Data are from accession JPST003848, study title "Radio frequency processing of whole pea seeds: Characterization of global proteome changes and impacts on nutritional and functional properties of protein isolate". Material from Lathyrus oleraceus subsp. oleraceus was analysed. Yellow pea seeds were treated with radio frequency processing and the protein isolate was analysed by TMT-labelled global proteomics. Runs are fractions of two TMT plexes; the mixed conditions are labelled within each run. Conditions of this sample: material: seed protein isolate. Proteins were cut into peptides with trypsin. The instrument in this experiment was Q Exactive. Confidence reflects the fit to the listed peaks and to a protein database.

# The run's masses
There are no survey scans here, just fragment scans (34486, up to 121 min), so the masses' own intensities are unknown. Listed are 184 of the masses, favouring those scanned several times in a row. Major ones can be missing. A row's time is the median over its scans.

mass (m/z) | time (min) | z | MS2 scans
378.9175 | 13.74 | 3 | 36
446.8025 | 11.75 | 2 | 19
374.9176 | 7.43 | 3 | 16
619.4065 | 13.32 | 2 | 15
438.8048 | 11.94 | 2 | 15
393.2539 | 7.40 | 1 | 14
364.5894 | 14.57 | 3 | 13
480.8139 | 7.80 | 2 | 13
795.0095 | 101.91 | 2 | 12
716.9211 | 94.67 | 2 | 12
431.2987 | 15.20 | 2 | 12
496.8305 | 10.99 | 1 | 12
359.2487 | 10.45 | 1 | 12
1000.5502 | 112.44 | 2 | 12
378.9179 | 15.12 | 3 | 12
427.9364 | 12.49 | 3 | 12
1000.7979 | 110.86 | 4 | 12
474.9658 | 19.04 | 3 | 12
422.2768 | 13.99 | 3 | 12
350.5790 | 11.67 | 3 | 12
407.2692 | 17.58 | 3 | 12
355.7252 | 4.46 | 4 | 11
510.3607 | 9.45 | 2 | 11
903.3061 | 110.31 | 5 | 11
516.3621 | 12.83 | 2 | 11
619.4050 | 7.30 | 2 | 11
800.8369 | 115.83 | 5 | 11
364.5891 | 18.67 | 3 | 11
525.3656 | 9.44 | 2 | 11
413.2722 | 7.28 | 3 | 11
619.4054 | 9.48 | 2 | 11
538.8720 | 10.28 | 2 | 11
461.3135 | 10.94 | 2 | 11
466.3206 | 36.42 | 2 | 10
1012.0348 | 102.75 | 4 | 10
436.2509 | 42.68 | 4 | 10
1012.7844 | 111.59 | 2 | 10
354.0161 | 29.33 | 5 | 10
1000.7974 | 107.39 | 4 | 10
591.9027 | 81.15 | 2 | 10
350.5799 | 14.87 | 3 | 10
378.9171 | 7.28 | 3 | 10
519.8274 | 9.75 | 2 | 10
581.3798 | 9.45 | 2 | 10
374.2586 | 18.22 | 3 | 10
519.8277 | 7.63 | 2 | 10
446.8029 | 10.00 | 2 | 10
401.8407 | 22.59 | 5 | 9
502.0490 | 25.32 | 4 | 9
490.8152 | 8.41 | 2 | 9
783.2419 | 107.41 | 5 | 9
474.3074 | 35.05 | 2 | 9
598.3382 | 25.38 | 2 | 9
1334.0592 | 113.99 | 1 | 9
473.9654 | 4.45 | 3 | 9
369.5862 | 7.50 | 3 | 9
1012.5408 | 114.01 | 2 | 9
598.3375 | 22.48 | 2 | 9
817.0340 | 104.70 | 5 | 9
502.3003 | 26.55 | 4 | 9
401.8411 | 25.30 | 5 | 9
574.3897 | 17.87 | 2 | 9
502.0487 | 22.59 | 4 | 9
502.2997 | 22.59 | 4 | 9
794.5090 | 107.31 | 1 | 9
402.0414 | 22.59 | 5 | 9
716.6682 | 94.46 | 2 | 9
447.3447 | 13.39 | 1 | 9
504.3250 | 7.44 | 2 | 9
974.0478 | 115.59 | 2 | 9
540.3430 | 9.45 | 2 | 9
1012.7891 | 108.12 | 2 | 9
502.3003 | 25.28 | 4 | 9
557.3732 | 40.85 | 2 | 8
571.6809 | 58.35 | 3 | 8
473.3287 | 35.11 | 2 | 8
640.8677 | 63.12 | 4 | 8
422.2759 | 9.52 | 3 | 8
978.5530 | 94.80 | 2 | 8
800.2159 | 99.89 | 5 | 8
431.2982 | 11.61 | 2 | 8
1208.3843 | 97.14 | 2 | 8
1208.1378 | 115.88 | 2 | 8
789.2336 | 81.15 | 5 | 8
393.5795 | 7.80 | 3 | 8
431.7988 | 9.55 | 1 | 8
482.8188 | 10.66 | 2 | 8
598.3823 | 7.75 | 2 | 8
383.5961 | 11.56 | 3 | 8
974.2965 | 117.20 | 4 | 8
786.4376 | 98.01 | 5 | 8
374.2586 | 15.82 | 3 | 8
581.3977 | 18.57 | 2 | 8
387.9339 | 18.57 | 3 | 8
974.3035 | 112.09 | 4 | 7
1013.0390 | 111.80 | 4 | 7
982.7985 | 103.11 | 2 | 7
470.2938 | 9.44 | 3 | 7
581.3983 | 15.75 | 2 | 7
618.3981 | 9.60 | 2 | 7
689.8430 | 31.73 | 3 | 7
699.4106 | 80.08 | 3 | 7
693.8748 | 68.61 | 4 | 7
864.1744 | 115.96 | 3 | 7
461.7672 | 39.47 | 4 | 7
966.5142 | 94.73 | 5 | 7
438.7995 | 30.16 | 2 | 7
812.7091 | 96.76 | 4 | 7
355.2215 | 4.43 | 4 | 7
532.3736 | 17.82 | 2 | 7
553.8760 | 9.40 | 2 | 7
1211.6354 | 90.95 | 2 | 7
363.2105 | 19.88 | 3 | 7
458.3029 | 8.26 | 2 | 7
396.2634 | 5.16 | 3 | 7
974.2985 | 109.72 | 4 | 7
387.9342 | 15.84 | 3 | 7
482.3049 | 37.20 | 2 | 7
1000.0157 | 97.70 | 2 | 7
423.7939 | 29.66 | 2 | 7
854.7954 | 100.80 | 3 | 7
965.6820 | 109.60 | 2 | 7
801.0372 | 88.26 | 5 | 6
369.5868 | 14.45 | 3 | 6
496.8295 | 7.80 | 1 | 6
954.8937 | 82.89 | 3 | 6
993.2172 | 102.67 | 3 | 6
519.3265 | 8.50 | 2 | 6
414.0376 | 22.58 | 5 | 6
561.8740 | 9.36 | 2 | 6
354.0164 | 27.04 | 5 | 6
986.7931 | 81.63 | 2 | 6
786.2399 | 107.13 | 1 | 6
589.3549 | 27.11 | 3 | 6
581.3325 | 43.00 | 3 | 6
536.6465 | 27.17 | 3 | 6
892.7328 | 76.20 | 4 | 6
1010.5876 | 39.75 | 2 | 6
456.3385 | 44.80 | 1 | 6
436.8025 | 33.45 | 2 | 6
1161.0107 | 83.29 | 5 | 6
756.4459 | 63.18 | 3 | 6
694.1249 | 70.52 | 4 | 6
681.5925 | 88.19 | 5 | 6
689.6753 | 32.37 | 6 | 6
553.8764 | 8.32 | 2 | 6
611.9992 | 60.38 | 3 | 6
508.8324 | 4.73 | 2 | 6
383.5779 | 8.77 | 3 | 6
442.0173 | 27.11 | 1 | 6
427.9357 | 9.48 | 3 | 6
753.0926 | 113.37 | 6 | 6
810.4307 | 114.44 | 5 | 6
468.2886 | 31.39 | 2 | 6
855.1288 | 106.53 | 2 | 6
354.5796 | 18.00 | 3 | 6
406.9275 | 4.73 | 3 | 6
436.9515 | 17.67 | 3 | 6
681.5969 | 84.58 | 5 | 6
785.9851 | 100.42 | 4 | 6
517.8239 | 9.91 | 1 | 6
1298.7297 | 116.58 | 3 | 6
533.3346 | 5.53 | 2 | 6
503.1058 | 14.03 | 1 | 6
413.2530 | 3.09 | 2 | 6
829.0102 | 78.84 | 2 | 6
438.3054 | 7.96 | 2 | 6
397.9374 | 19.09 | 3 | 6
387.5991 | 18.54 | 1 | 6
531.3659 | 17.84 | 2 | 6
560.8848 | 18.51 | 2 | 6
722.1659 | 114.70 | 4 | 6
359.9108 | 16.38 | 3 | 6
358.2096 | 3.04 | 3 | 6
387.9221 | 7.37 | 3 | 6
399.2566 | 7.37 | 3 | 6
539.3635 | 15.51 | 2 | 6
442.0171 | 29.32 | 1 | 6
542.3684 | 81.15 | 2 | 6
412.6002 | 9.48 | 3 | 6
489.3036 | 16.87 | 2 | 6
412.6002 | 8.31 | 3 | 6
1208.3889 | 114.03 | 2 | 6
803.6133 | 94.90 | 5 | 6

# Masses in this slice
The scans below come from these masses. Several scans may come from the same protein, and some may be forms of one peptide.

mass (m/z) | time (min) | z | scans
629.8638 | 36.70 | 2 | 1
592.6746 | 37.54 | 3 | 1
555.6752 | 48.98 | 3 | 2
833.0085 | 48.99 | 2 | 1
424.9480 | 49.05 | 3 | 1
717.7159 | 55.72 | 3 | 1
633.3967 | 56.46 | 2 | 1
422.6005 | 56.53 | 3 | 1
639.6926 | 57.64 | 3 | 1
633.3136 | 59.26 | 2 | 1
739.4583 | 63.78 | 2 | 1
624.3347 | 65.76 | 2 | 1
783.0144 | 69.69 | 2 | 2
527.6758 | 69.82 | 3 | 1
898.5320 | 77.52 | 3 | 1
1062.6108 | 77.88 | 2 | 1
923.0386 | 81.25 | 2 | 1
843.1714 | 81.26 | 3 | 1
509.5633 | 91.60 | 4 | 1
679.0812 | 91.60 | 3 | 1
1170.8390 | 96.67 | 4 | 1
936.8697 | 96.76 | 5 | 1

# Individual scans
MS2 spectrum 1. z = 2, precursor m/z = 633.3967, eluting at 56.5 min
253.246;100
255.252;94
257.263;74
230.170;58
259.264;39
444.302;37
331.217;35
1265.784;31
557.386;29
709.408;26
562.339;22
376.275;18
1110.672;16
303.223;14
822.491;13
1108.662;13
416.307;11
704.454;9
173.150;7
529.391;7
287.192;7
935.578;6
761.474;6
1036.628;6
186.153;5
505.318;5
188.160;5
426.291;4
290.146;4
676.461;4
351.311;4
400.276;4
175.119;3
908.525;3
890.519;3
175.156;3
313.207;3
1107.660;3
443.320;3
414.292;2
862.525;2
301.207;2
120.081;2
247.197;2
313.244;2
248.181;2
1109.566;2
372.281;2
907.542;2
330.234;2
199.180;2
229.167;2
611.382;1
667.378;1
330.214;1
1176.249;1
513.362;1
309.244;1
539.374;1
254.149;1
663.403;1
Hits:
* [TMT6plex]-TLLFGEK[TMT6plex], 99%
Matched peaks: 120.08 is imm(F), 230.17 is intact tag, 303.22 is a1, 331.22 is b1, 376.28 is y1, 416.31 is a2, 426.29 is b2-H2O, 444.30 is b2, 505.32 is y2, 529.39 is a3, 539.37 is b3-H2O, 557.39 is b3, 562.34 is y3, 676.46 is a4, 704.45 is b4, 709.41 is y4, 761.47 is b5, 822.49 is y5, 862.53 is a6, 890.52 is b6, 935.58 is y6, 1265.78 is p

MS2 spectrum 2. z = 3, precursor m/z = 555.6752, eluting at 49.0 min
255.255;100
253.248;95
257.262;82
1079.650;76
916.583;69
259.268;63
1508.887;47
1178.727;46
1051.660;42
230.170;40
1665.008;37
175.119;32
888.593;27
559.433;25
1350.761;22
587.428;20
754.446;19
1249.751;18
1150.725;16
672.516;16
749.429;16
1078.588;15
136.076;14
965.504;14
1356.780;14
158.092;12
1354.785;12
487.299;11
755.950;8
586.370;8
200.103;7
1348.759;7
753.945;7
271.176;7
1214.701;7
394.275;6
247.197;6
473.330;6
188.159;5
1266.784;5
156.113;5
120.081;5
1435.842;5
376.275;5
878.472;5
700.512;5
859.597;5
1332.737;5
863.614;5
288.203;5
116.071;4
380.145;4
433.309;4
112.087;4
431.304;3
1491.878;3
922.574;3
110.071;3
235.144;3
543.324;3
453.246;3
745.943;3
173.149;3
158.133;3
Hits:
* [TMT6plex]-K[TMT6plex]ISEYVAQLR, 99%
Matched peaks: 112.09 is imm(R-NH3), 136.08 is imm(Y), 158.09 is y1-NH3, 175.12 is y1, 230.17 is intact tag, 271.18 is y2-NH3, 288.20 is y2, 380.15 is internal SEY, 394.28 is b3 2+, 487.30 is y4, 559.43 is a1, 586.37 is y5, 587.43 is b1, 672.52 is a2, 700.51 is b2, 749.43 is y6, 878.47 is y7, 888.59 is a4, 916.58 is b4, 965.50 is y8, 1051.66 is a5, 1078.59 is y9, 1079.65 is b5, 1150.73 is a6, 1178.73 is b6, 1249.75 is b7, 1665.01 is p

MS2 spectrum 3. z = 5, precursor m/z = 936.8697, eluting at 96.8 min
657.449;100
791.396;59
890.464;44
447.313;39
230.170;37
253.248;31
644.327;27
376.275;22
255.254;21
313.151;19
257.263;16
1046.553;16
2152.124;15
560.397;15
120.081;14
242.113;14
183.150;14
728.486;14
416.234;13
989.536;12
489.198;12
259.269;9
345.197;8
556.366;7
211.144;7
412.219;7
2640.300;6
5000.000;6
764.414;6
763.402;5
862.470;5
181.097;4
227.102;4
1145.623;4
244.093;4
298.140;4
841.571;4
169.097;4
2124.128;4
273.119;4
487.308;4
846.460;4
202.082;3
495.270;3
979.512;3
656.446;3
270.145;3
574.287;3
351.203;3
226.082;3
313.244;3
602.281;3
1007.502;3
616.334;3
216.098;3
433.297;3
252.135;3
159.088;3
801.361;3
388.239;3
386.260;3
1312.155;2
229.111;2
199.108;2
Hits:
* [+229.1629]-DAPMFVVGVNENEYK[+229.1629]PEFDIISNASC[+45.9877]TTNC[+45.9877]LAPLAK[+229.1629], 90%
Matched peaks: 120.08 is imm(F), 169.10 is internal AP, 183.15 is internal PL-CO, 199.11 is internal PE-CO, 202.08 is internal SN, 211.14 is internal PL, 216.10 is internal TN, 226.08 is internal NE-H2O, 227.10 is internal PE, 230.17 is intact tag, 244.09 is internal NE, 273.12 is internal SNA, 345.20 is b1, 376.28 is y1, 388.24 is a2, 416.23 is b2, 447.31 is y2, 489.20 is internal PEFD, 560.40 is y3, 602.28 is internal PEFDI, 616.33 is a4, 644.33 is b4, 657.45 is y4, 728.49 is y5, 763.40 is a5, 764.41 is internal NEYK[+229.1629], 791.40 is b5, 841.57 is y6, 862.47 is a6, 890.46 is b6, 989.54 is b7, 1046.55 is b8, 1145.62 is b9, 2124.13 is a15, 2152.12 is b15, 2640.30 is b19

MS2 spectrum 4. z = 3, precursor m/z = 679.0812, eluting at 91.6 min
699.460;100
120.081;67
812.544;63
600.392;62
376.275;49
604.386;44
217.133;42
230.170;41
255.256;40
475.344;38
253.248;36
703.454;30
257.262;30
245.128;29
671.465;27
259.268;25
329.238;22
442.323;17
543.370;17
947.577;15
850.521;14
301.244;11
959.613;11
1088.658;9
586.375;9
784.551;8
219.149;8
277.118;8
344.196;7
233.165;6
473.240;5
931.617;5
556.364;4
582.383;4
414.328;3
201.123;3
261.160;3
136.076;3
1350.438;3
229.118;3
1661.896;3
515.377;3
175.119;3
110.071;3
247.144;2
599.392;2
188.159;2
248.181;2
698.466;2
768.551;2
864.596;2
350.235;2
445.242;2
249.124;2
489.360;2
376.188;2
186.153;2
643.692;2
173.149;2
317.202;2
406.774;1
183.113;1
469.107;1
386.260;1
Hits:
* [TMT6plex]-VLTGVLFEPFVEVK[TMT6plex], 99%
Matched peaks: 120.08 is imm(F), 201.12 is internal VE-CO, 217.13 is internal PF-CO, 219.15 is internal FV-CO, 229.12 is internal VE, 230.17 is intact tag, 233.17 is internal LF-CO, 245.13 is internal PF, 247.14 is internal FV, 249.12 is internal FE-CO, 261.16 is internal LF, 277.12 is internal FE, 301.24 is a1, 329.24 is b1, 344.20 is internal PFV, 376.19 is internal FVE, 376.28 is y1, 414.33 is a2, 442.32 is b2, 473.24 is internal EPFV, 475.34 is y2, 515.38 is a3, 543.37 is b3, 582.38 is b4-H2O, 586.38 is y3-H2O, 600.39 is b4, 604.39 is y3, 671.47 is a5, 699.46 is b5, 703.45 is y4, 784.55 is a6, 812.54 is b6, 850.52 is y5, 931.62 is a7, 947.58 is y6, 959.61 is b7, 1088.66 is b8

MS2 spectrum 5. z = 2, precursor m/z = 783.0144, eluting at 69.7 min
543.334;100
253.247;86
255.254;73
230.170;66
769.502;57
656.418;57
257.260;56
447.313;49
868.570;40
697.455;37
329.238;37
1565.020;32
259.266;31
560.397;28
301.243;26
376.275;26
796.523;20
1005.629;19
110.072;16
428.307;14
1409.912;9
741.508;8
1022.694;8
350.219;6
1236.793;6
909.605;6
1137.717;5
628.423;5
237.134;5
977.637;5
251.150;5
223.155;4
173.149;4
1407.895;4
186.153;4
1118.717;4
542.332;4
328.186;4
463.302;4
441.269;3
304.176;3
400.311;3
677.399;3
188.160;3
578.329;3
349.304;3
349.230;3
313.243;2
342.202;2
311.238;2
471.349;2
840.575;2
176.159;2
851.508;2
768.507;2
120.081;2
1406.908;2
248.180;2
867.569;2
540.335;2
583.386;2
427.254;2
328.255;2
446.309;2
Hits:
* [TMT6plex]-VVDLIVHIAK[TMT6plex], 99%
Matched peaks: 110.07 is imm(H), 223.16 is internal HI-CO, 230.17 is intact tag, 237.13 is internal VH, 251.15 is internal HI, 301.24 is a1, 328.19 is internal VDL, 329.24 is b1, 342.20 is internal DLI, 350.22 is internal IVH, 376.28 is y1, 400.31 is a2, 428.31 is b2, 441.27 is internal VDLI, 447.31 is y2, 463.30 is internal LIVH, 543.33 is b3, 560.40 is y3, 628.42 is a4, 656.42 is b4, 697.46 is y4, 741.51 is a5, 769.50 is b5, 796.52 is y5, 840.58 is a6, 868.57 is b6, 909.61 is y6, 977.64 is a7, 1005.63 is b7, 1022.69 is y7, 1118.72 is b8, 1137.72 is y8, 1236.79 is y9, 1565.02 is p

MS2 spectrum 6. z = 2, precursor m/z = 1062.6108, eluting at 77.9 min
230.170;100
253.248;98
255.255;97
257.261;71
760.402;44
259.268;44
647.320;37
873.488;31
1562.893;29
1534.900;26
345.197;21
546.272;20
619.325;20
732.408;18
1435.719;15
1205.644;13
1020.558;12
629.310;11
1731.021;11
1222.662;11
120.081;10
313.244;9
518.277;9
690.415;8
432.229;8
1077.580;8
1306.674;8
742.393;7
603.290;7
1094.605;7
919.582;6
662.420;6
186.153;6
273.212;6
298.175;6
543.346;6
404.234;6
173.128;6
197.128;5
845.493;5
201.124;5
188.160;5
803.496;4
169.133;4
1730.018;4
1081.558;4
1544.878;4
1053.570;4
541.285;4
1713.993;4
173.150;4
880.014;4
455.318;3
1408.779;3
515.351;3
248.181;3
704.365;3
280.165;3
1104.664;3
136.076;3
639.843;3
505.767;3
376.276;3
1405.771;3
Hits:
* [TMT6plex]-DSNTLLFGQK[TMT6plex]PVTVF, 99%
Matched peaks: 120.08 is imm(F), 230.17 is intact tag, 280.17 is internal PVT-H2O, 298.18 is internal PVT, 345.20 is b1, 404.23 is a2, 432.23 is b2, 518.28 is a3, 543.35 is internal GQK[TMT6plex], 546.27 is b3, 619.33 is a4, 629.31 is b4-H2O, 647.32 is b4, 690.42 is internal FGQK[TMT6plex], 732.41 is a5, 742.39 is b5-H2O, 760.40 is b5, 845.49 is a6, 873.49 is b6, 880.01 is b12 2+, 919.58 is y6, 1020.56 is b7, 1077.58 is b8, 1104.66 is y8, 1205.64 is b9, 1534.90 is a10, 1544.88 is b10-H2O, 1562.89 is b10

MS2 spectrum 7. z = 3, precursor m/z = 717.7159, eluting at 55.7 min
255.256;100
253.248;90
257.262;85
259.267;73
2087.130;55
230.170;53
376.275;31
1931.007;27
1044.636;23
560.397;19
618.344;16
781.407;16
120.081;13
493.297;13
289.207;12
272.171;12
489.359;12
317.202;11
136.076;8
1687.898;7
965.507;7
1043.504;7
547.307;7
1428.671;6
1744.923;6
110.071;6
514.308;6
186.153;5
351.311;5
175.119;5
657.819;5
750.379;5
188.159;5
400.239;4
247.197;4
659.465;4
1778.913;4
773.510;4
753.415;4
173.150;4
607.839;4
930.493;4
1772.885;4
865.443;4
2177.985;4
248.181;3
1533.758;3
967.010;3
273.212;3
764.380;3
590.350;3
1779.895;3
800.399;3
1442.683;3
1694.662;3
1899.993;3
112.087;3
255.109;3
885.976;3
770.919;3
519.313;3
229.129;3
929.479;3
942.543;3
Hits:
* [TMT6plex]-SM[Oxidation]FAYFDRDNVALK[TMT6plex], 99%
Matched peaks: 112.09 is imm(R-NH3), 120.08 is imm(F), 136.08 is imm(Y), 230.17 is intact tag, 289.21 is a1, 317.20 is b1, 376.28 is y1, 400.24 is b2-CH4SO, 489.36 is y2, 514.31 is y7-NH3 2+, 547.31 is b3-CH4SO, 560.40 is y3, 618.34 is b4-CH4SO, 659.47 is y4, 770.92 is y11 2+, 773.51 is y5, 781.41 is b5-CH4SO, 1043.50 is b7-CH4SO, 1044.64 is y7, 1428.67 is b10-CH4SO, 1687.90 is y12

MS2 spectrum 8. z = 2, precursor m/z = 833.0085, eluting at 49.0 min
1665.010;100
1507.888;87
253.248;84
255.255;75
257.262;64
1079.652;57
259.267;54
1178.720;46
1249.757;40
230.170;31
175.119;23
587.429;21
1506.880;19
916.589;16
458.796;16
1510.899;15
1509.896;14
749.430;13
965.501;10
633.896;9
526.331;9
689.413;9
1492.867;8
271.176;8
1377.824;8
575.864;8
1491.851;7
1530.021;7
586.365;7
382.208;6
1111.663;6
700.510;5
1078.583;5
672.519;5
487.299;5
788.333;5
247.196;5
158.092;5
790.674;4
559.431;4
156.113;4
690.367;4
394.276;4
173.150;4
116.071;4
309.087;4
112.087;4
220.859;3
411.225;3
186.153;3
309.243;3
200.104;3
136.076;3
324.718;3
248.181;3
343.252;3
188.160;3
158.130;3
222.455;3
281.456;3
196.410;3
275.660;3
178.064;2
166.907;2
Same neutral mass as scan 2, in a different charge state and at about the same time. Shared peaks include scan 2's b6, b7, y1, y4, y5, y6, y8 and y9.
Hits:
* [TMT6plex]-K[TMT6plex]ISEYVAQLR, 99%
Matched peaks: 112.09 is imm(R-NH3), 136.08 is imm(Y), 158.09 is y1-NH3, 175.12 is y1, 230.17 is intact tag, 271.18 is y2-NH3, 487.30 is y4, 559.43 is a1, 586.37 is y5, 587.43 is b1, 672.52 is a2, 689.41 is b8 2+, 700.51 is b2, 749.43 is y6, 916.59 is b4, 965.50 is y8, 1078.58 is y9, 1079.65 is b5, 1178.72 is b6, 1249.76 is b7, 1377.82 is b8, 1665.01 is p

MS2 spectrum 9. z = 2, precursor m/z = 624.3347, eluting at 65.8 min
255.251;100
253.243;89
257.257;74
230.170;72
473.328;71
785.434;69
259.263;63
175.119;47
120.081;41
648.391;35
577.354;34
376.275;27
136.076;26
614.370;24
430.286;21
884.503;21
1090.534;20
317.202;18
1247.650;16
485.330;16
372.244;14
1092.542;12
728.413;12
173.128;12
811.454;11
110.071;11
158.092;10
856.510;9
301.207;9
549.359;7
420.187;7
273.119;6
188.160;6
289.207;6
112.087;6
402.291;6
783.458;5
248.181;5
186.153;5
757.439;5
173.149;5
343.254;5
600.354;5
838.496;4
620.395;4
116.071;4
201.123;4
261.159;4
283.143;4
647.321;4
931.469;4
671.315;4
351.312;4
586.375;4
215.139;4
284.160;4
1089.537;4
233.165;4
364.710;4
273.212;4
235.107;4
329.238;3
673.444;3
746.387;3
Hits:
* [TMT6plex]-SLFAYFDR, 99%
Matched peaks: 112.09 is imm(R-NH3), 120.08 is imm(F), 136.08 is imm(Y), 158.09 is y1-NH3, 175.12 is y1, 230.17 is intact tag, 273.12 is y2-NH3, 289.21 is a1, 317.20 is b1, 402.29 is a2, 420.19 is y3-NH3, 430.29 is b2, 549.36 is a3, 577.35 is b3, 620.40 is a4, 648.39 is b4, 671.32 is y5, 783.46 is a5, 811.45 is b5, 931.47 is y7

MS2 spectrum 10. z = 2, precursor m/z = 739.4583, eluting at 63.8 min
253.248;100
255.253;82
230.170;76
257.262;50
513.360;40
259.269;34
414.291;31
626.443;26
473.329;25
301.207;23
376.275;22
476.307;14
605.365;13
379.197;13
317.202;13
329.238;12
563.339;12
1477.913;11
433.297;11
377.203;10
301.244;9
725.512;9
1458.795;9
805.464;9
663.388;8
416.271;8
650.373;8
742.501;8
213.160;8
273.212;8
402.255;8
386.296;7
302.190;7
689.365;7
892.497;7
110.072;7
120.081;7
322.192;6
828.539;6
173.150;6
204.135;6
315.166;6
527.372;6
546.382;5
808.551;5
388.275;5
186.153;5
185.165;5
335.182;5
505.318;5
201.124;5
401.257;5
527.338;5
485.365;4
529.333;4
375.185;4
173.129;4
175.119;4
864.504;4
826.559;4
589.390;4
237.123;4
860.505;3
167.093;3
Hits:
* [TMT6plex]-SVFSPLIEK[TMT6plex], 90%
Matched peaks: 120.08 is imm(F), 230.17 is intact tag, 317.20 is b1, 376.28 is y1, 388.28 is a2, 416.27 is b2, 505.32 is y2, 563.34 is b3, 650.37 is b4, 828.54 is y5, 860.51 is b6

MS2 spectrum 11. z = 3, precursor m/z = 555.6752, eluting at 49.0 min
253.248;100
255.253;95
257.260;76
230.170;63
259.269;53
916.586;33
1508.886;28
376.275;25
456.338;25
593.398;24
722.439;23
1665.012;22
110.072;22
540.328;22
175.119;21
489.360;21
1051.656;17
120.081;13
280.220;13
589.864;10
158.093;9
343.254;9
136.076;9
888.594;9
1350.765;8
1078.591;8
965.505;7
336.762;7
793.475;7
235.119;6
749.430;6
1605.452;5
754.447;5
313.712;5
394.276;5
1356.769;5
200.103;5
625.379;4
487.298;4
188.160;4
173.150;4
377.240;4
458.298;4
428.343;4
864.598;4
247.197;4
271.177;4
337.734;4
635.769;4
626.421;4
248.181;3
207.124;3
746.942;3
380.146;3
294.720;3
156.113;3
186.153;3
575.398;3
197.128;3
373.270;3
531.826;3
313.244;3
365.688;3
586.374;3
Same precursor as scan 2 and at about the same time. Shared peaks include scan 2's b3 2+, b4, y1, y4, y6, y8 and y9.
Hits:
* [TMT6plex]-K[TMT6plex]ISEYVAQLR, 99%
Matched peaks: 136.08 is imm(Y), 158.09 is y1-NH3, 175.12 is y1, 230.17 is intact tag, 271.18 is y2-NH3, 394.28 is b3 2+, 487.30 is y4, 540.33 is b5 2+, 589.86 is b6 2+, 625.38 is b7 2+, 749.43 is y6, 888.59 is a4, 916.59 is b4, 965.51 is y8, 1078.59 is y9, 1665.01 is p
Apparently also in the isolation window: [TMT6plex]-LIHEAFPHIK[TMT6plex], 3+, precursor 555.01. Ions: 376.28 is y1, 456.34 is b2, 489.36 is y2, 593.40 is b3, 626.42 is y3, 722.44 is b4, 793.48 is b5

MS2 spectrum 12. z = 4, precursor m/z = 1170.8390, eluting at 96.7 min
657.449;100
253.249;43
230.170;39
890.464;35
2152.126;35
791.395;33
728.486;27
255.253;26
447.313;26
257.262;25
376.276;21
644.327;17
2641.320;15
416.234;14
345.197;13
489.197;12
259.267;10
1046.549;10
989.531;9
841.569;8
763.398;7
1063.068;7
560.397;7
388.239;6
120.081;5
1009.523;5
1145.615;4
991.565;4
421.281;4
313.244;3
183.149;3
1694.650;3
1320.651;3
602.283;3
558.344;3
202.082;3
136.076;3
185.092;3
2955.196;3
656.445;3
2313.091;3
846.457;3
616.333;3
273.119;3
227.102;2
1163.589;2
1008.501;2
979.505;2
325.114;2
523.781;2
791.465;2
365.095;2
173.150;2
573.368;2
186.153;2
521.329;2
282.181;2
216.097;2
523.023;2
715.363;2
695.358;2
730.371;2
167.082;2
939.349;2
Same neutral mass as scan 3, in a different charge state and at about the same time. The peaks in common include scan 3's b9, b15, y1, y2, y3, y4, y5 and y6.
Hits:
* [+229.1629]-DAPMFVVGVNENEYK[+229.1629]PEFDIISNASC[+45.9877]TTNC[+45.9877]LAPLAK[+229.1629], 90%
Matched peaks: 120.08 is imm(F), 136.08 is imm(Y), 202.08 is internal SN, 216.10 is internal TN, 227.10 is internal PE, 230.17 is intact tag, 273.12 is internal SNA, 282.18 is internal LAP, 345.20 is b1, 365.10 is internal TNC[+45.9877], 376.28 is y1, 388.24 is a2, 416.23 is b2, 447.31 is y2, 489.20 is internal PEFD, 521.33 is internal YK[+229.1629], 560.40 is y3, 602.28 is internal PEFDI, 616.33 is a4, 644.33 is b4, 657.45 is y4, 715.36 is internal PEFDII, 728.49 is y5, 763.40 is a5, 791.40 is b5, 841.57 is y6, 890.46 is b6, 989.53 is b7, 1046.55 is b8, 1145.62 is b9, 1320.65 is b19 2+, 2152.13 is b15

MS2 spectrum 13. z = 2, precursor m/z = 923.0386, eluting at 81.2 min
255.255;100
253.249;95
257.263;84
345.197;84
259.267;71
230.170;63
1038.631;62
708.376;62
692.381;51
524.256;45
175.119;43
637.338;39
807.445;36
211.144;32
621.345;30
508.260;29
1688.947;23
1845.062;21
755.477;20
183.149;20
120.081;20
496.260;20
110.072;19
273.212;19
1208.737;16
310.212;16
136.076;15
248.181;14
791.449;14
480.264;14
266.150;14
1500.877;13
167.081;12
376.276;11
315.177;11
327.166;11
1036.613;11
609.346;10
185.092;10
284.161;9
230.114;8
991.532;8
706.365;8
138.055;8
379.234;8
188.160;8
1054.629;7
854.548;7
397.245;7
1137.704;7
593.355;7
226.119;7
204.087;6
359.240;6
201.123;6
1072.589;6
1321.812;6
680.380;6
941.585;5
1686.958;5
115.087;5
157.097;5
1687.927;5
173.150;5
Hits: no peptide assigned

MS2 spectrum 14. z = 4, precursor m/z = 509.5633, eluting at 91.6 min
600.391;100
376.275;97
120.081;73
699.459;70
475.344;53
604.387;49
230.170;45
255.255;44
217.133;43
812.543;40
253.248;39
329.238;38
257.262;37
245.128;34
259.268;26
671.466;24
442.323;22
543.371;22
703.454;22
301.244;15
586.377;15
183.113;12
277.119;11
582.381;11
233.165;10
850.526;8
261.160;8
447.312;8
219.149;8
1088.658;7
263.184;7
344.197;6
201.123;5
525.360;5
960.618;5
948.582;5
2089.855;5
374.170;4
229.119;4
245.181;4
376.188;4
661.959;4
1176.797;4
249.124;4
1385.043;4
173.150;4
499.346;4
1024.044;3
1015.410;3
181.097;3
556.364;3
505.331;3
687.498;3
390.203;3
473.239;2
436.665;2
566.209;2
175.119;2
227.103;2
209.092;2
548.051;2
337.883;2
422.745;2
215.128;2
The same neutral mass as scan 4, in a different charge state and at about the same time. Shared peaks include that scan's b5, b6, b8, y1, y2, y3, y4 and y5.
Hits:
* [TMT6plex]-VLTGVLFEPFVEVK[TMT6plex], 99%
Matched peaks: 120.08 is imm(F), 201.12 is internal VE-CO, 209.09 is internal EP-H2O, 217.13 is internal PF-CO, 227.10 is internal EP, 229.12 is internal VE, 230.17 is intact tag, 233.17 is internal LF-CO, 245.13 is internal PF, 249.12 is internal FE-CO, 261.16 is internal LF, 277.12 is internal FE, 301.24 is a1, 329.24 is b1, 344.20 is internal PFV, 374.17 is internal FEP, 376.19 is internal FVE, 376.28 is y1, 390.20 is internal LFE, 442.32 is b2, 473.24 is internal EPFV, 475.34 is y2, 525.36 is b3-H2O, 543.37 is b3, 582.38 is b4-H2O, 586.38 is y3-H2O, 600.39 is b4, 604.39 is y3, 671.47 is a5, 699.46 is b5, 703.45 is y4, 812.54 is b6, 850.53 is y5, 1088.66 is b8

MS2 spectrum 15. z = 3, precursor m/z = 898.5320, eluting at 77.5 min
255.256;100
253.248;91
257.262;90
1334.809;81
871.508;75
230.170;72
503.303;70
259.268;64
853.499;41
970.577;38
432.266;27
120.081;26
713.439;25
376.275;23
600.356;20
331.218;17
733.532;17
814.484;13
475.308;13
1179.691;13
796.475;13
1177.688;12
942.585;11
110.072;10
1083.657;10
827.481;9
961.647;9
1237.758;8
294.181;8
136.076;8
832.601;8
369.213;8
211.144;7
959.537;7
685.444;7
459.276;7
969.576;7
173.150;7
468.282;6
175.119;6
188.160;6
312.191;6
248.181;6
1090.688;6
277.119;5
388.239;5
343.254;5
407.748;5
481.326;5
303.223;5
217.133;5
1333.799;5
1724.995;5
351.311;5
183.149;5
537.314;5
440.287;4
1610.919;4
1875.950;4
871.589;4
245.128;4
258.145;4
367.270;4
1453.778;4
Hits:
* [TMT6plex]-TTAPLTGVIFEPFEEVK[TMT6plex]K[TMT6plex], 99%
Matched peaks: 120.08 is imm(F), 183.15 is internal PL-CO, 211.14 is internal PL, 217.13 is internal PF-CO, 230.17 is intact tag, 245.13 is internal PF, 258.15 is internal TGV, 277.12 is internal FE, 294.18 is internal PLT-H2O, 303.22 is a1, 312.19 is internal PLT, 331.22 is b1, 367.27 is y2 2+, 369.21 is internal PLTG, 376.28 is y1, 432.27 is b2, 468.28 is internal PLTGV, 475.31 is a3, 481.33 is y4 2+, 503.30 is b3, 600.36 is b4, 685.44 is a5, 713.44 is b5, 733.53 is y2, 796.48 is b6-H2O, 814.48 is b6, 832.60 is y3, 853.50 is b7-H2O, 871.51 is b7, 942.59 is a8, 959.54 is internal PFEEVK[TMT6plex], 961.65 is y4, 970.58 is b8, 1083.66 is b9, 1090.69 is y5, 1237.76 is y6, 1334.81 is y7, 1610.92 is y9

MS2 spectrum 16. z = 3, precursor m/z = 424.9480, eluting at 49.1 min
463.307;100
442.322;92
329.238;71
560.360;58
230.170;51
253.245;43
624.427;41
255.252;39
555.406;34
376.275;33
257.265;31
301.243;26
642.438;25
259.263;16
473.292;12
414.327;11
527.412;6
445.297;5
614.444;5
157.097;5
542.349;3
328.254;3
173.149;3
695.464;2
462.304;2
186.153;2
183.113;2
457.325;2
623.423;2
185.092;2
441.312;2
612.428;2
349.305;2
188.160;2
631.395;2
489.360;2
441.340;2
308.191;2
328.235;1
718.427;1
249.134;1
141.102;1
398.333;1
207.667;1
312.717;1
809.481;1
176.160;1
Hits:
* [TMT6plex]-VIISAPSK[TMT6plex], 99%
Matched peaks: 157.10 is internal PS-CO, 185.09 is internal PS, 230.17 is intact tag, 301.24 is a1, 329.24 is b1, 376.28 is y1, 414.33 is a2, 442.32 is b2, 445.30 is y2-H2O, 463.31 is y2, 527.41 is a3, 542.35 is y3-H2O, 555.41 is b3, 560.36 is y3, 614.44 is a4, 624.43 is b4-H2O, 631.40 is y4, 642.44 is b4, 695.46 is b5-H2O, 718.43 is y5

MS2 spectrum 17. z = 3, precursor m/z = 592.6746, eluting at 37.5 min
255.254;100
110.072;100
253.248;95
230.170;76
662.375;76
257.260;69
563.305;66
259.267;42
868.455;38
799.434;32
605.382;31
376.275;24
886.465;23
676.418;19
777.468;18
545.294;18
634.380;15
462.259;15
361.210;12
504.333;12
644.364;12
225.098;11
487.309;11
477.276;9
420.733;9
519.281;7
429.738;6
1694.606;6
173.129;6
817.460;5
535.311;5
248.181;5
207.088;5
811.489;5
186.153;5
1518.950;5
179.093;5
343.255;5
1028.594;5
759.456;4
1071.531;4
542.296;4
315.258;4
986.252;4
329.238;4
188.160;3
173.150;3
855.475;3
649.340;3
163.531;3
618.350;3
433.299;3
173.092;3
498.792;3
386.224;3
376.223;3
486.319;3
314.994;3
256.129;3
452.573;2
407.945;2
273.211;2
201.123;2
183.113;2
Hits:
* [TMT6plex]-MTTVHSITATQK[TMT6plex], 99%
Matched peaks: 110.07 is imm(H), 173.09 is internal TA, 173.13 is internal TV-CO, 183.11 is internal TV-H2O, 201.12 is internal TV, 207.09 is internal HS-H2O, 225.10 is internal HS, 230.17 is intact tag, 361.21 is b1, 376.28 is y1, 462.26 is b2, 487.31 is y2-NH3, 504.33 is y2, 535.31 is a3, 545.29 is b3-H2O, 563.31 is b3, 605.38 is y3, 634.38 is a4, 644.36 is b4-H2O, 662.38 is b4, 676.42 is y4, 759.46 is y5-H2O, 777.47 is y5, 799.43 is b5, 868.46 is b6-H2O, 886.47 is b6

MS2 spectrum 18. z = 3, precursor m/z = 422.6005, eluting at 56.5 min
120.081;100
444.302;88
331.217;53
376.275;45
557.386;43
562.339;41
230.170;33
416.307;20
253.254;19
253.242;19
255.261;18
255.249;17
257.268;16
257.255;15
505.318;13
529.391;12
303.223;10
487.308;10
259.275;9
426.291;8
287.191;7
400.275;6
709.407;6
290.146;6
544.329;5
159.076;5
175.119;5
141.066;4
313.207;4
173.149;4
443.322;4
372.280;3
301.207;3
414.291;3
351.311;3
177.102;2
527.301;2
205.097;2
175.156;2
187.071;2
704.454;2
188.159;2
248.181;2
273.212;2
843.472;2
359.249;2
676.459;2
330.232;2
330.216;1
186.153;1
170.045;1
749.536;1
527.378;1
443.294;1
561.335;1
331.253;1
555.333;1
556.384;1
Same neutral mass as scan 1, at another charge and at about the same time. Shared peaks include scan 1's b1, b2, b3, b4, y1, y2, y3 and y4.
Hits:
* [TMT6plex]-TLLFGEK[TMT6plex], 99%
Matched peaks: 120.08 is imm(F), 159.08 is internal GE-CO, 177.10 is internal FG-CO, 187.07 is internal GE, 205.10 is internal FG, 230.17 is intact tag, 303.22 is a1, 331.22 is b1, 359.25 is y1-NH3, 376.28 is y1, 416.31 is a2, 426.29 is b2-H2O, 444.30 is b2, 487.31 is y2-H2O, 505.32 is y2, 529.39 is a3, 544.33 is y3-H2O, 557.39 is b3, 562.34 is y3, 676.46 is a4, 704.45 is b4, 709.41 is y4

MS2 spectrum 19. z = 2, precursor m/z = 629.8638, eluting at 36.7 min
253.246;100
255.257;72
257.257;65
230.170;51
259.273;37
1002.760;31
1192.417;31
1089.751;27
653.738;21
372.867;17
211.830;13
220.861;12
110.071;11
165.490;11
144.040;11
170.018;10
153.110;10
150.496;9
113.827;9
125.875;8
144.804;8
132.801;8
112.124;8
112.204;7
Hits: unidentified

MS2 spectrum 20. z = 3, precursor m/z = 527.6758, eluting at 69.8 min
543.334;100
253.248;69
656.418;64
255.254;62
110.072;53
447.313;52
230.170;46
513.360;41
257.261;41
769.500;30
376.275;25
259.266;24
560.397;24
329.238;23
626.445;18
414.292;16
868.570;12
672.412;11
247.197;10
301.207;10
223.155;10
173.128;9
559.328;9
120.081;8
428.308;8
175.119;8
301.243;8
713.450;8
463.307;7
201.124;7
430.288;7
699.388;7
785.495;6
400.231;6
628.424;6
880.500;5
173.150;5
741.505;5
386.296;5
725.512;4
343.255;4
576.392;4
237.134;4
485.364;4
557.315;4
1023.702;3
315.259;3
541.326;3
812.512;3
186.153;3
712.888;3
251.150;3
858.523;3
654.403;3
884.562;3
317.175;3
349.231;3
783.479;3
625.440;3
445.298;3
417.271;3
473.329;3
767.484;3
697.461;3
Compared with scan 5, this peptide measures about 15.99 Da heavier. Recurring here: scan 5's b2, b3, b4, b5, b6, y1, y2 and y3. Moved by the same mass: that scan's y4 to 713.45, y5 to 812.51.
Hits:
* [TMT6plex]-VVDLIVH[Oxidation]IAK[TMT6plex], 75%
Matched peaks: 110.07 is imm(H), 230.17 is intact tag, 301.24 is a1, 329.24 is b1, 376.28 is y1, 428.31 is b2, 430.29 is y2-NH3, 447.31 is y2, 463.31 is y6 2+, 543.33 is b3, 560.40 is y3, 628.42 is a4, 656.42 is b4, 713.45 is y4, 741.51 is a5, 769.50 is b5, 812.51 is y5, 868.57 is b6

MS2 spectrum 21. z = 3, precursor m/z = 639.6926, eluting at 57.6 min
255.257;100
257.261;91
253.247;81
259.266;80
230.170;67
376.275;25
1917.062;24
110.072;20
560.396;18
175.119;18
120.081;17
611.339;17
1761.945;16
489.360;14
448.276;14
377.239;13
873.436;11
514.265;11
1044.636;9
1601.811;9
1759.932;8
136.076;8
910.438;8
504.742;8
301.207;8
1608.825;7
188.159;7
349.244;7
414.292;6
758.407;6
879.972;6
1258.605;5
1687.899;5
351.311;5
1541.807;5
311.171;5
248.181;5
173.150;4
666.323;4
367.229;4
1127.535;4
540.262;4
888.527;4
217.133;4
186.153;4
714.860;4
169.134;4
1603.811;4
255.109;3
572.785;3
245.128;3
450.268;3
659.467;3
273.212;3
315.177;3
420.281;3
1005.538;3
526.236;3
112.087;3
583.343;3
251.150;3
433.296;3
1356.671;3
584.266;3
Relative to scan 7, this peptide measures about 234.07 Da lighter. Recurring here: that scan's y1, y2, y3, y4 and y7.
Hits:
* [TMT6plex]-FAYFDRDNVALK[TMT6plex], 99%
Matched peaks: 112.09 is imm(R-NH3), 120.08 is imm(F), 136.08 is imm(Y), 230.17 is intact tag, 349.24 is a1, 376.28 is y1, 377.24 is b1, 420.28 is a2, 448.28 is b2, 489.36 is y2, 560.40 is y3, 572.79 is b7 2+, 583.34 is a3, 611.34 is b3, 659.47 is y4, 714.86 is b10 2+, 758.41 is b4, 873.44 is b5, 1044.64 is y7, 1127.54 is b7-NH3, 1258.61 is b8, 1541.81 is b11, 1917.06 is p

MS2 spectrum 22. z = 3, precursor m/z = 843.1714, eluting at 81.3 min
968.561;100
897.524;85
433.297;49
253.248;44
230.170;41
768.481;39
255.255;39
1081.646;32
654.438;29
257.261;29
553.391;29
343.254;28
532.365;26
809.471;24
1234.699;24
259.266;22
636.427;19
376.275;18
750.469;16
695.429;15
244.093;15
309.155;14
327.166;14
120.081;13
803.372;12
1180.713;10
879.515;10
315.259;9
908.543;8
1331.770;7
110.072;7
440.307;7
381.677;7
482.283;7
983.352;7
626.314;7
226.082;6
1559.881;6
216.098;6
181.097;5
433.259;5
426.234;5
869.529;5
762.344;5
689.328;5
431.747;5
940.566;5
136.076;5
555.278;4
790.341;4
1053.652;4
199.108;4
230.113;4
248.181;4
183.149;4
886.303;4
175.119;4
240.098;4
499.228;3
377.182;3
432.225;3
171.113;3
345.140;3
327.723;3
Hits:
* [TMT6plex]-LPLTNEAIVIPTQVNYVGK[TMT6plex], 99%
Matched peaks: 136.08 is imm(Y), 171.11 is internal PT-CO, 181.10 is internal PT-H2O, 199.11 is internal PT, 216.10 is internal TN, 226.08 is internal NE-H2O, 230.11 is internal TQ, 230.17 is intact tag, 244.09 is internal NE, 309.16 is internal PTQ-H2O, 315.26 is a1, 327.17 is internal PTQ, 343.25 is b1, 345.14 is internal TNE, 376.28 is y1, 377.18 is internal VNY, 426.23 is internal PLTN, 433.30 is y2, 440.31 is b2, 532.37 is y3, 553.39 is b3, 555.28 is internal PLTNE, 626.31 is internal PLTNEA, 636.43 is b4-H2O, 654.44 is b4, 695.43 is y4, 750.47 is b5-H2O, 768.48 is b5, 809.47 is y5, 869.53 is a6, 879.52 is b6-H2O, 897.52 is b6, 908.54 is y6, 940.57 is a7, 968.56 is b7, 1053.65 is a8, 1081.65 is b8, 1180.71 is b9, 1234.70 is y9

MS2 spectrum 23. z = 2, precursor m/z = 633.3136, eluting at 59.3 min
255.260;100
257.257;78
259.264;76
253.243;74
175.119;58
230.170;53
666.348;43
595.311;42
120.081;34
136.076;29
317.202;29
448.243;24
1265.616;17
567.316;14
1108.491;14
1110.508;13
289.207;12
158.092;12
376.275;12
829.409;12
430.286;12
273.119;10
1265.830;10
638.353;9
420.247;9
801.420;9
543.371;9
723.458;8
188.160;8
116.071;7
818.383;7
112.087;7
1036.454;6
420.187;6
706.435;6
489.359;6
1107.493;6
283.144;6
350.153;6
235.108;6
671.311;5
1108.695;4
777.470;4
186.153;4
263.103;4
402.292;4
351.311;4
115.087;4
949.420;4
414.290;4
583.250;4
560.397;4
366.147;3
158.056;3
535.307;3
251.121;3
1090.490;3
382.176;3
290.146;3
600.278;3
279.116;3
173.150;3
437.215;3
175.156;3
Hits:
* [TMT6plex]-SMFAYFDR, 99%
Matched peaks: 112.09 is imm(R-NH3), 120.08 is imm(F), 136.08 is imm(Y), 158.09 is y1-NH3, 175.12 is y1, 230.17 is intact tag, 273.12 is y2-NH3, 289.21 is a1, 290.15 is y2, 317.20 is b1, 350.15 is internal MFA, 382.18 is internal FAY, 420.19 is y3-NH3, 420.25 is a2, 437.22 is y3, 448.24 is b2, 567.32 is a3, 583.25 is y4-NH3, 595.31 is b3, 600.28 is y4, 638.35 is a4, 666.35 is b4, 671.31 is y5, 801.42 is a5, 818.38 is y6, 829.41 is b5, 949.42 is y7, 1265.62 is p

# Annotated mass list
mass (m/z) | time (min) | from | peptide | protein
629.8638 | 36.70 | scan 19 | no label | -
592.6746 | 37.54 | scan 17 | [TMT6plex]-MTTVHSITATQK[TMT6plex] | GAPC1
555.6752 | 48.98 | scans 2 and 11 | [TMT6plex]-K[TMT6plex]ISEYVAQLR | Ferritin-1, chloroplastic (P19975)
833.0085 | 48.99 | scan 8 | [TMT6plex]-K[TMT6plex]ISEYVAQLR | Ferritin-1, chloroplastic (P19975)
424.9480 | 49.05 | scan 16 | [TMT6plex]-VIISAPSK[TMT6plex] | GAPC1
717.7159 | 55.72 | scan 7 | [TMT6plex]-SM[Oxidation]FAYFDRDNVALK[TMT6plex] | a variant or close relative of Ferritin-1, chloroplastic (P19975)
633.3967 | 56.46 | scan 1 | [TMT6plex]-TLLFGEK[TMT6plex] | GAPC1 (or a close relative)
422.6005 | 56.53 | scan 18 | [TMT6plex]-TLLFGEK[TMT6plex] | GAPC1 (or a close relative)
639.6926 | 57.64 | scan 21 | [TMT6plex]-FAYFDRDNVALK[TMT6plex] | Ferritin-1, chloroplastic (P19975)
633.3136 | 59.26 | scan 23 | [TMT6plex]-SMFAYFDR | a variant or close relative of Ferritin-1, chloroplastic (P19975)
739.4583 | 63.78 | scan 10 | [TMT6plex]-SVFSPLIEK[TMT6plex] | Peptidase M16C associated domain-containing protein (A0A9D4XR61)
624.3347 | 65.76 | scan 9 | [TMT6plex]-SLFAYFDR | Ferritin-1, chloroplastic (P19975)
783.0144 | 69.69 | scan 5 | [TMT6plex]-VVDLIVHIAK[TMT6plex] | GAPC1
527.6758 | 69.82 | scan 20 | [TMT6plex]-VVDLIVH[Oxidation]IAK[TMT6plex] (uncertain) | GAPC1, if the peptide is right
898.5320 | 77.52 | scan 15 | [TMT6plex]-TTAPLTGVIFEPFEEVK[TMT6plex]K[TMT6plex] | Ferritin-1, chloroplastic (P19975)
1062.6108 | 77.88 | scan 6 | [TMT6plex]-DSNTLLFGQK[TMT6plex]PVTVF | GAPC1
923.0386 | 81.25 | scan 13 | no label | -
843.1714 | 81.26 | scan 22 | [TMT6plex]-LPLTNEAIVIPTQVNYVGK[TMT6plex] | Peptidase M16C associated domain-containing protein (A0A9D4XR61)
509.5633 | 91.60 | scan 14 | [TMT6plex]-VLTGVLFEPFVEVK[TMT6plex] | a variant or close relative of Ferritin-1, chloroplastic (P19975)
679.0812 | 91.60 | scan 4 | [TMT6plex]-VLTGVLFEPFVEVK[TMT6plex] | a variant or close relative of Ferritin-1, chloroplastic (P19975)
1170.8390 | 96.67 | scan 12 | [+229.1629]-DAPMFVVGVNENEYK[+229.1629]PEFDIISNASC[+45.9877]TTNC[+45.9877]LAPLAK[+229.1629] | GAPC1
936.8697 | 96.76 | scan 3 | [+229.1629]-DAPMFVVGVNENEYK[+229.1629]PEFDIISNASC[+45.9877]TTNC[+45.9877]LAPLAK[+229.1629] | GAPC1

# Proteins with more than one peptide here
- Scans 1, 3, 5, 6, 12, 16, 17 and 18: 6 peptides of Glyceraldehyde-3-phosphate dehydrogenase, cytosolic (GAPC1, P34922). These scans cover residues 66-80, 122-165, 178-189 and 327-336 of its 338 residues. 1 of the peptides could also come from a close relative. Scan 20 may belong here too.
- Scans 2, 4, 7, 8, 9, 11, 14, 15, 21 and 23: 7 peptides of Ferritin-1, chloroplastic (P19975) or of its close relatives.
- Scans 10 and 22: 2 peptides of Peptidase M16C associated domain-containing protein (KIW84_046508, A0A9D4XR61). These scans cover residues 529-537 and 868-886 of its 1065 residues.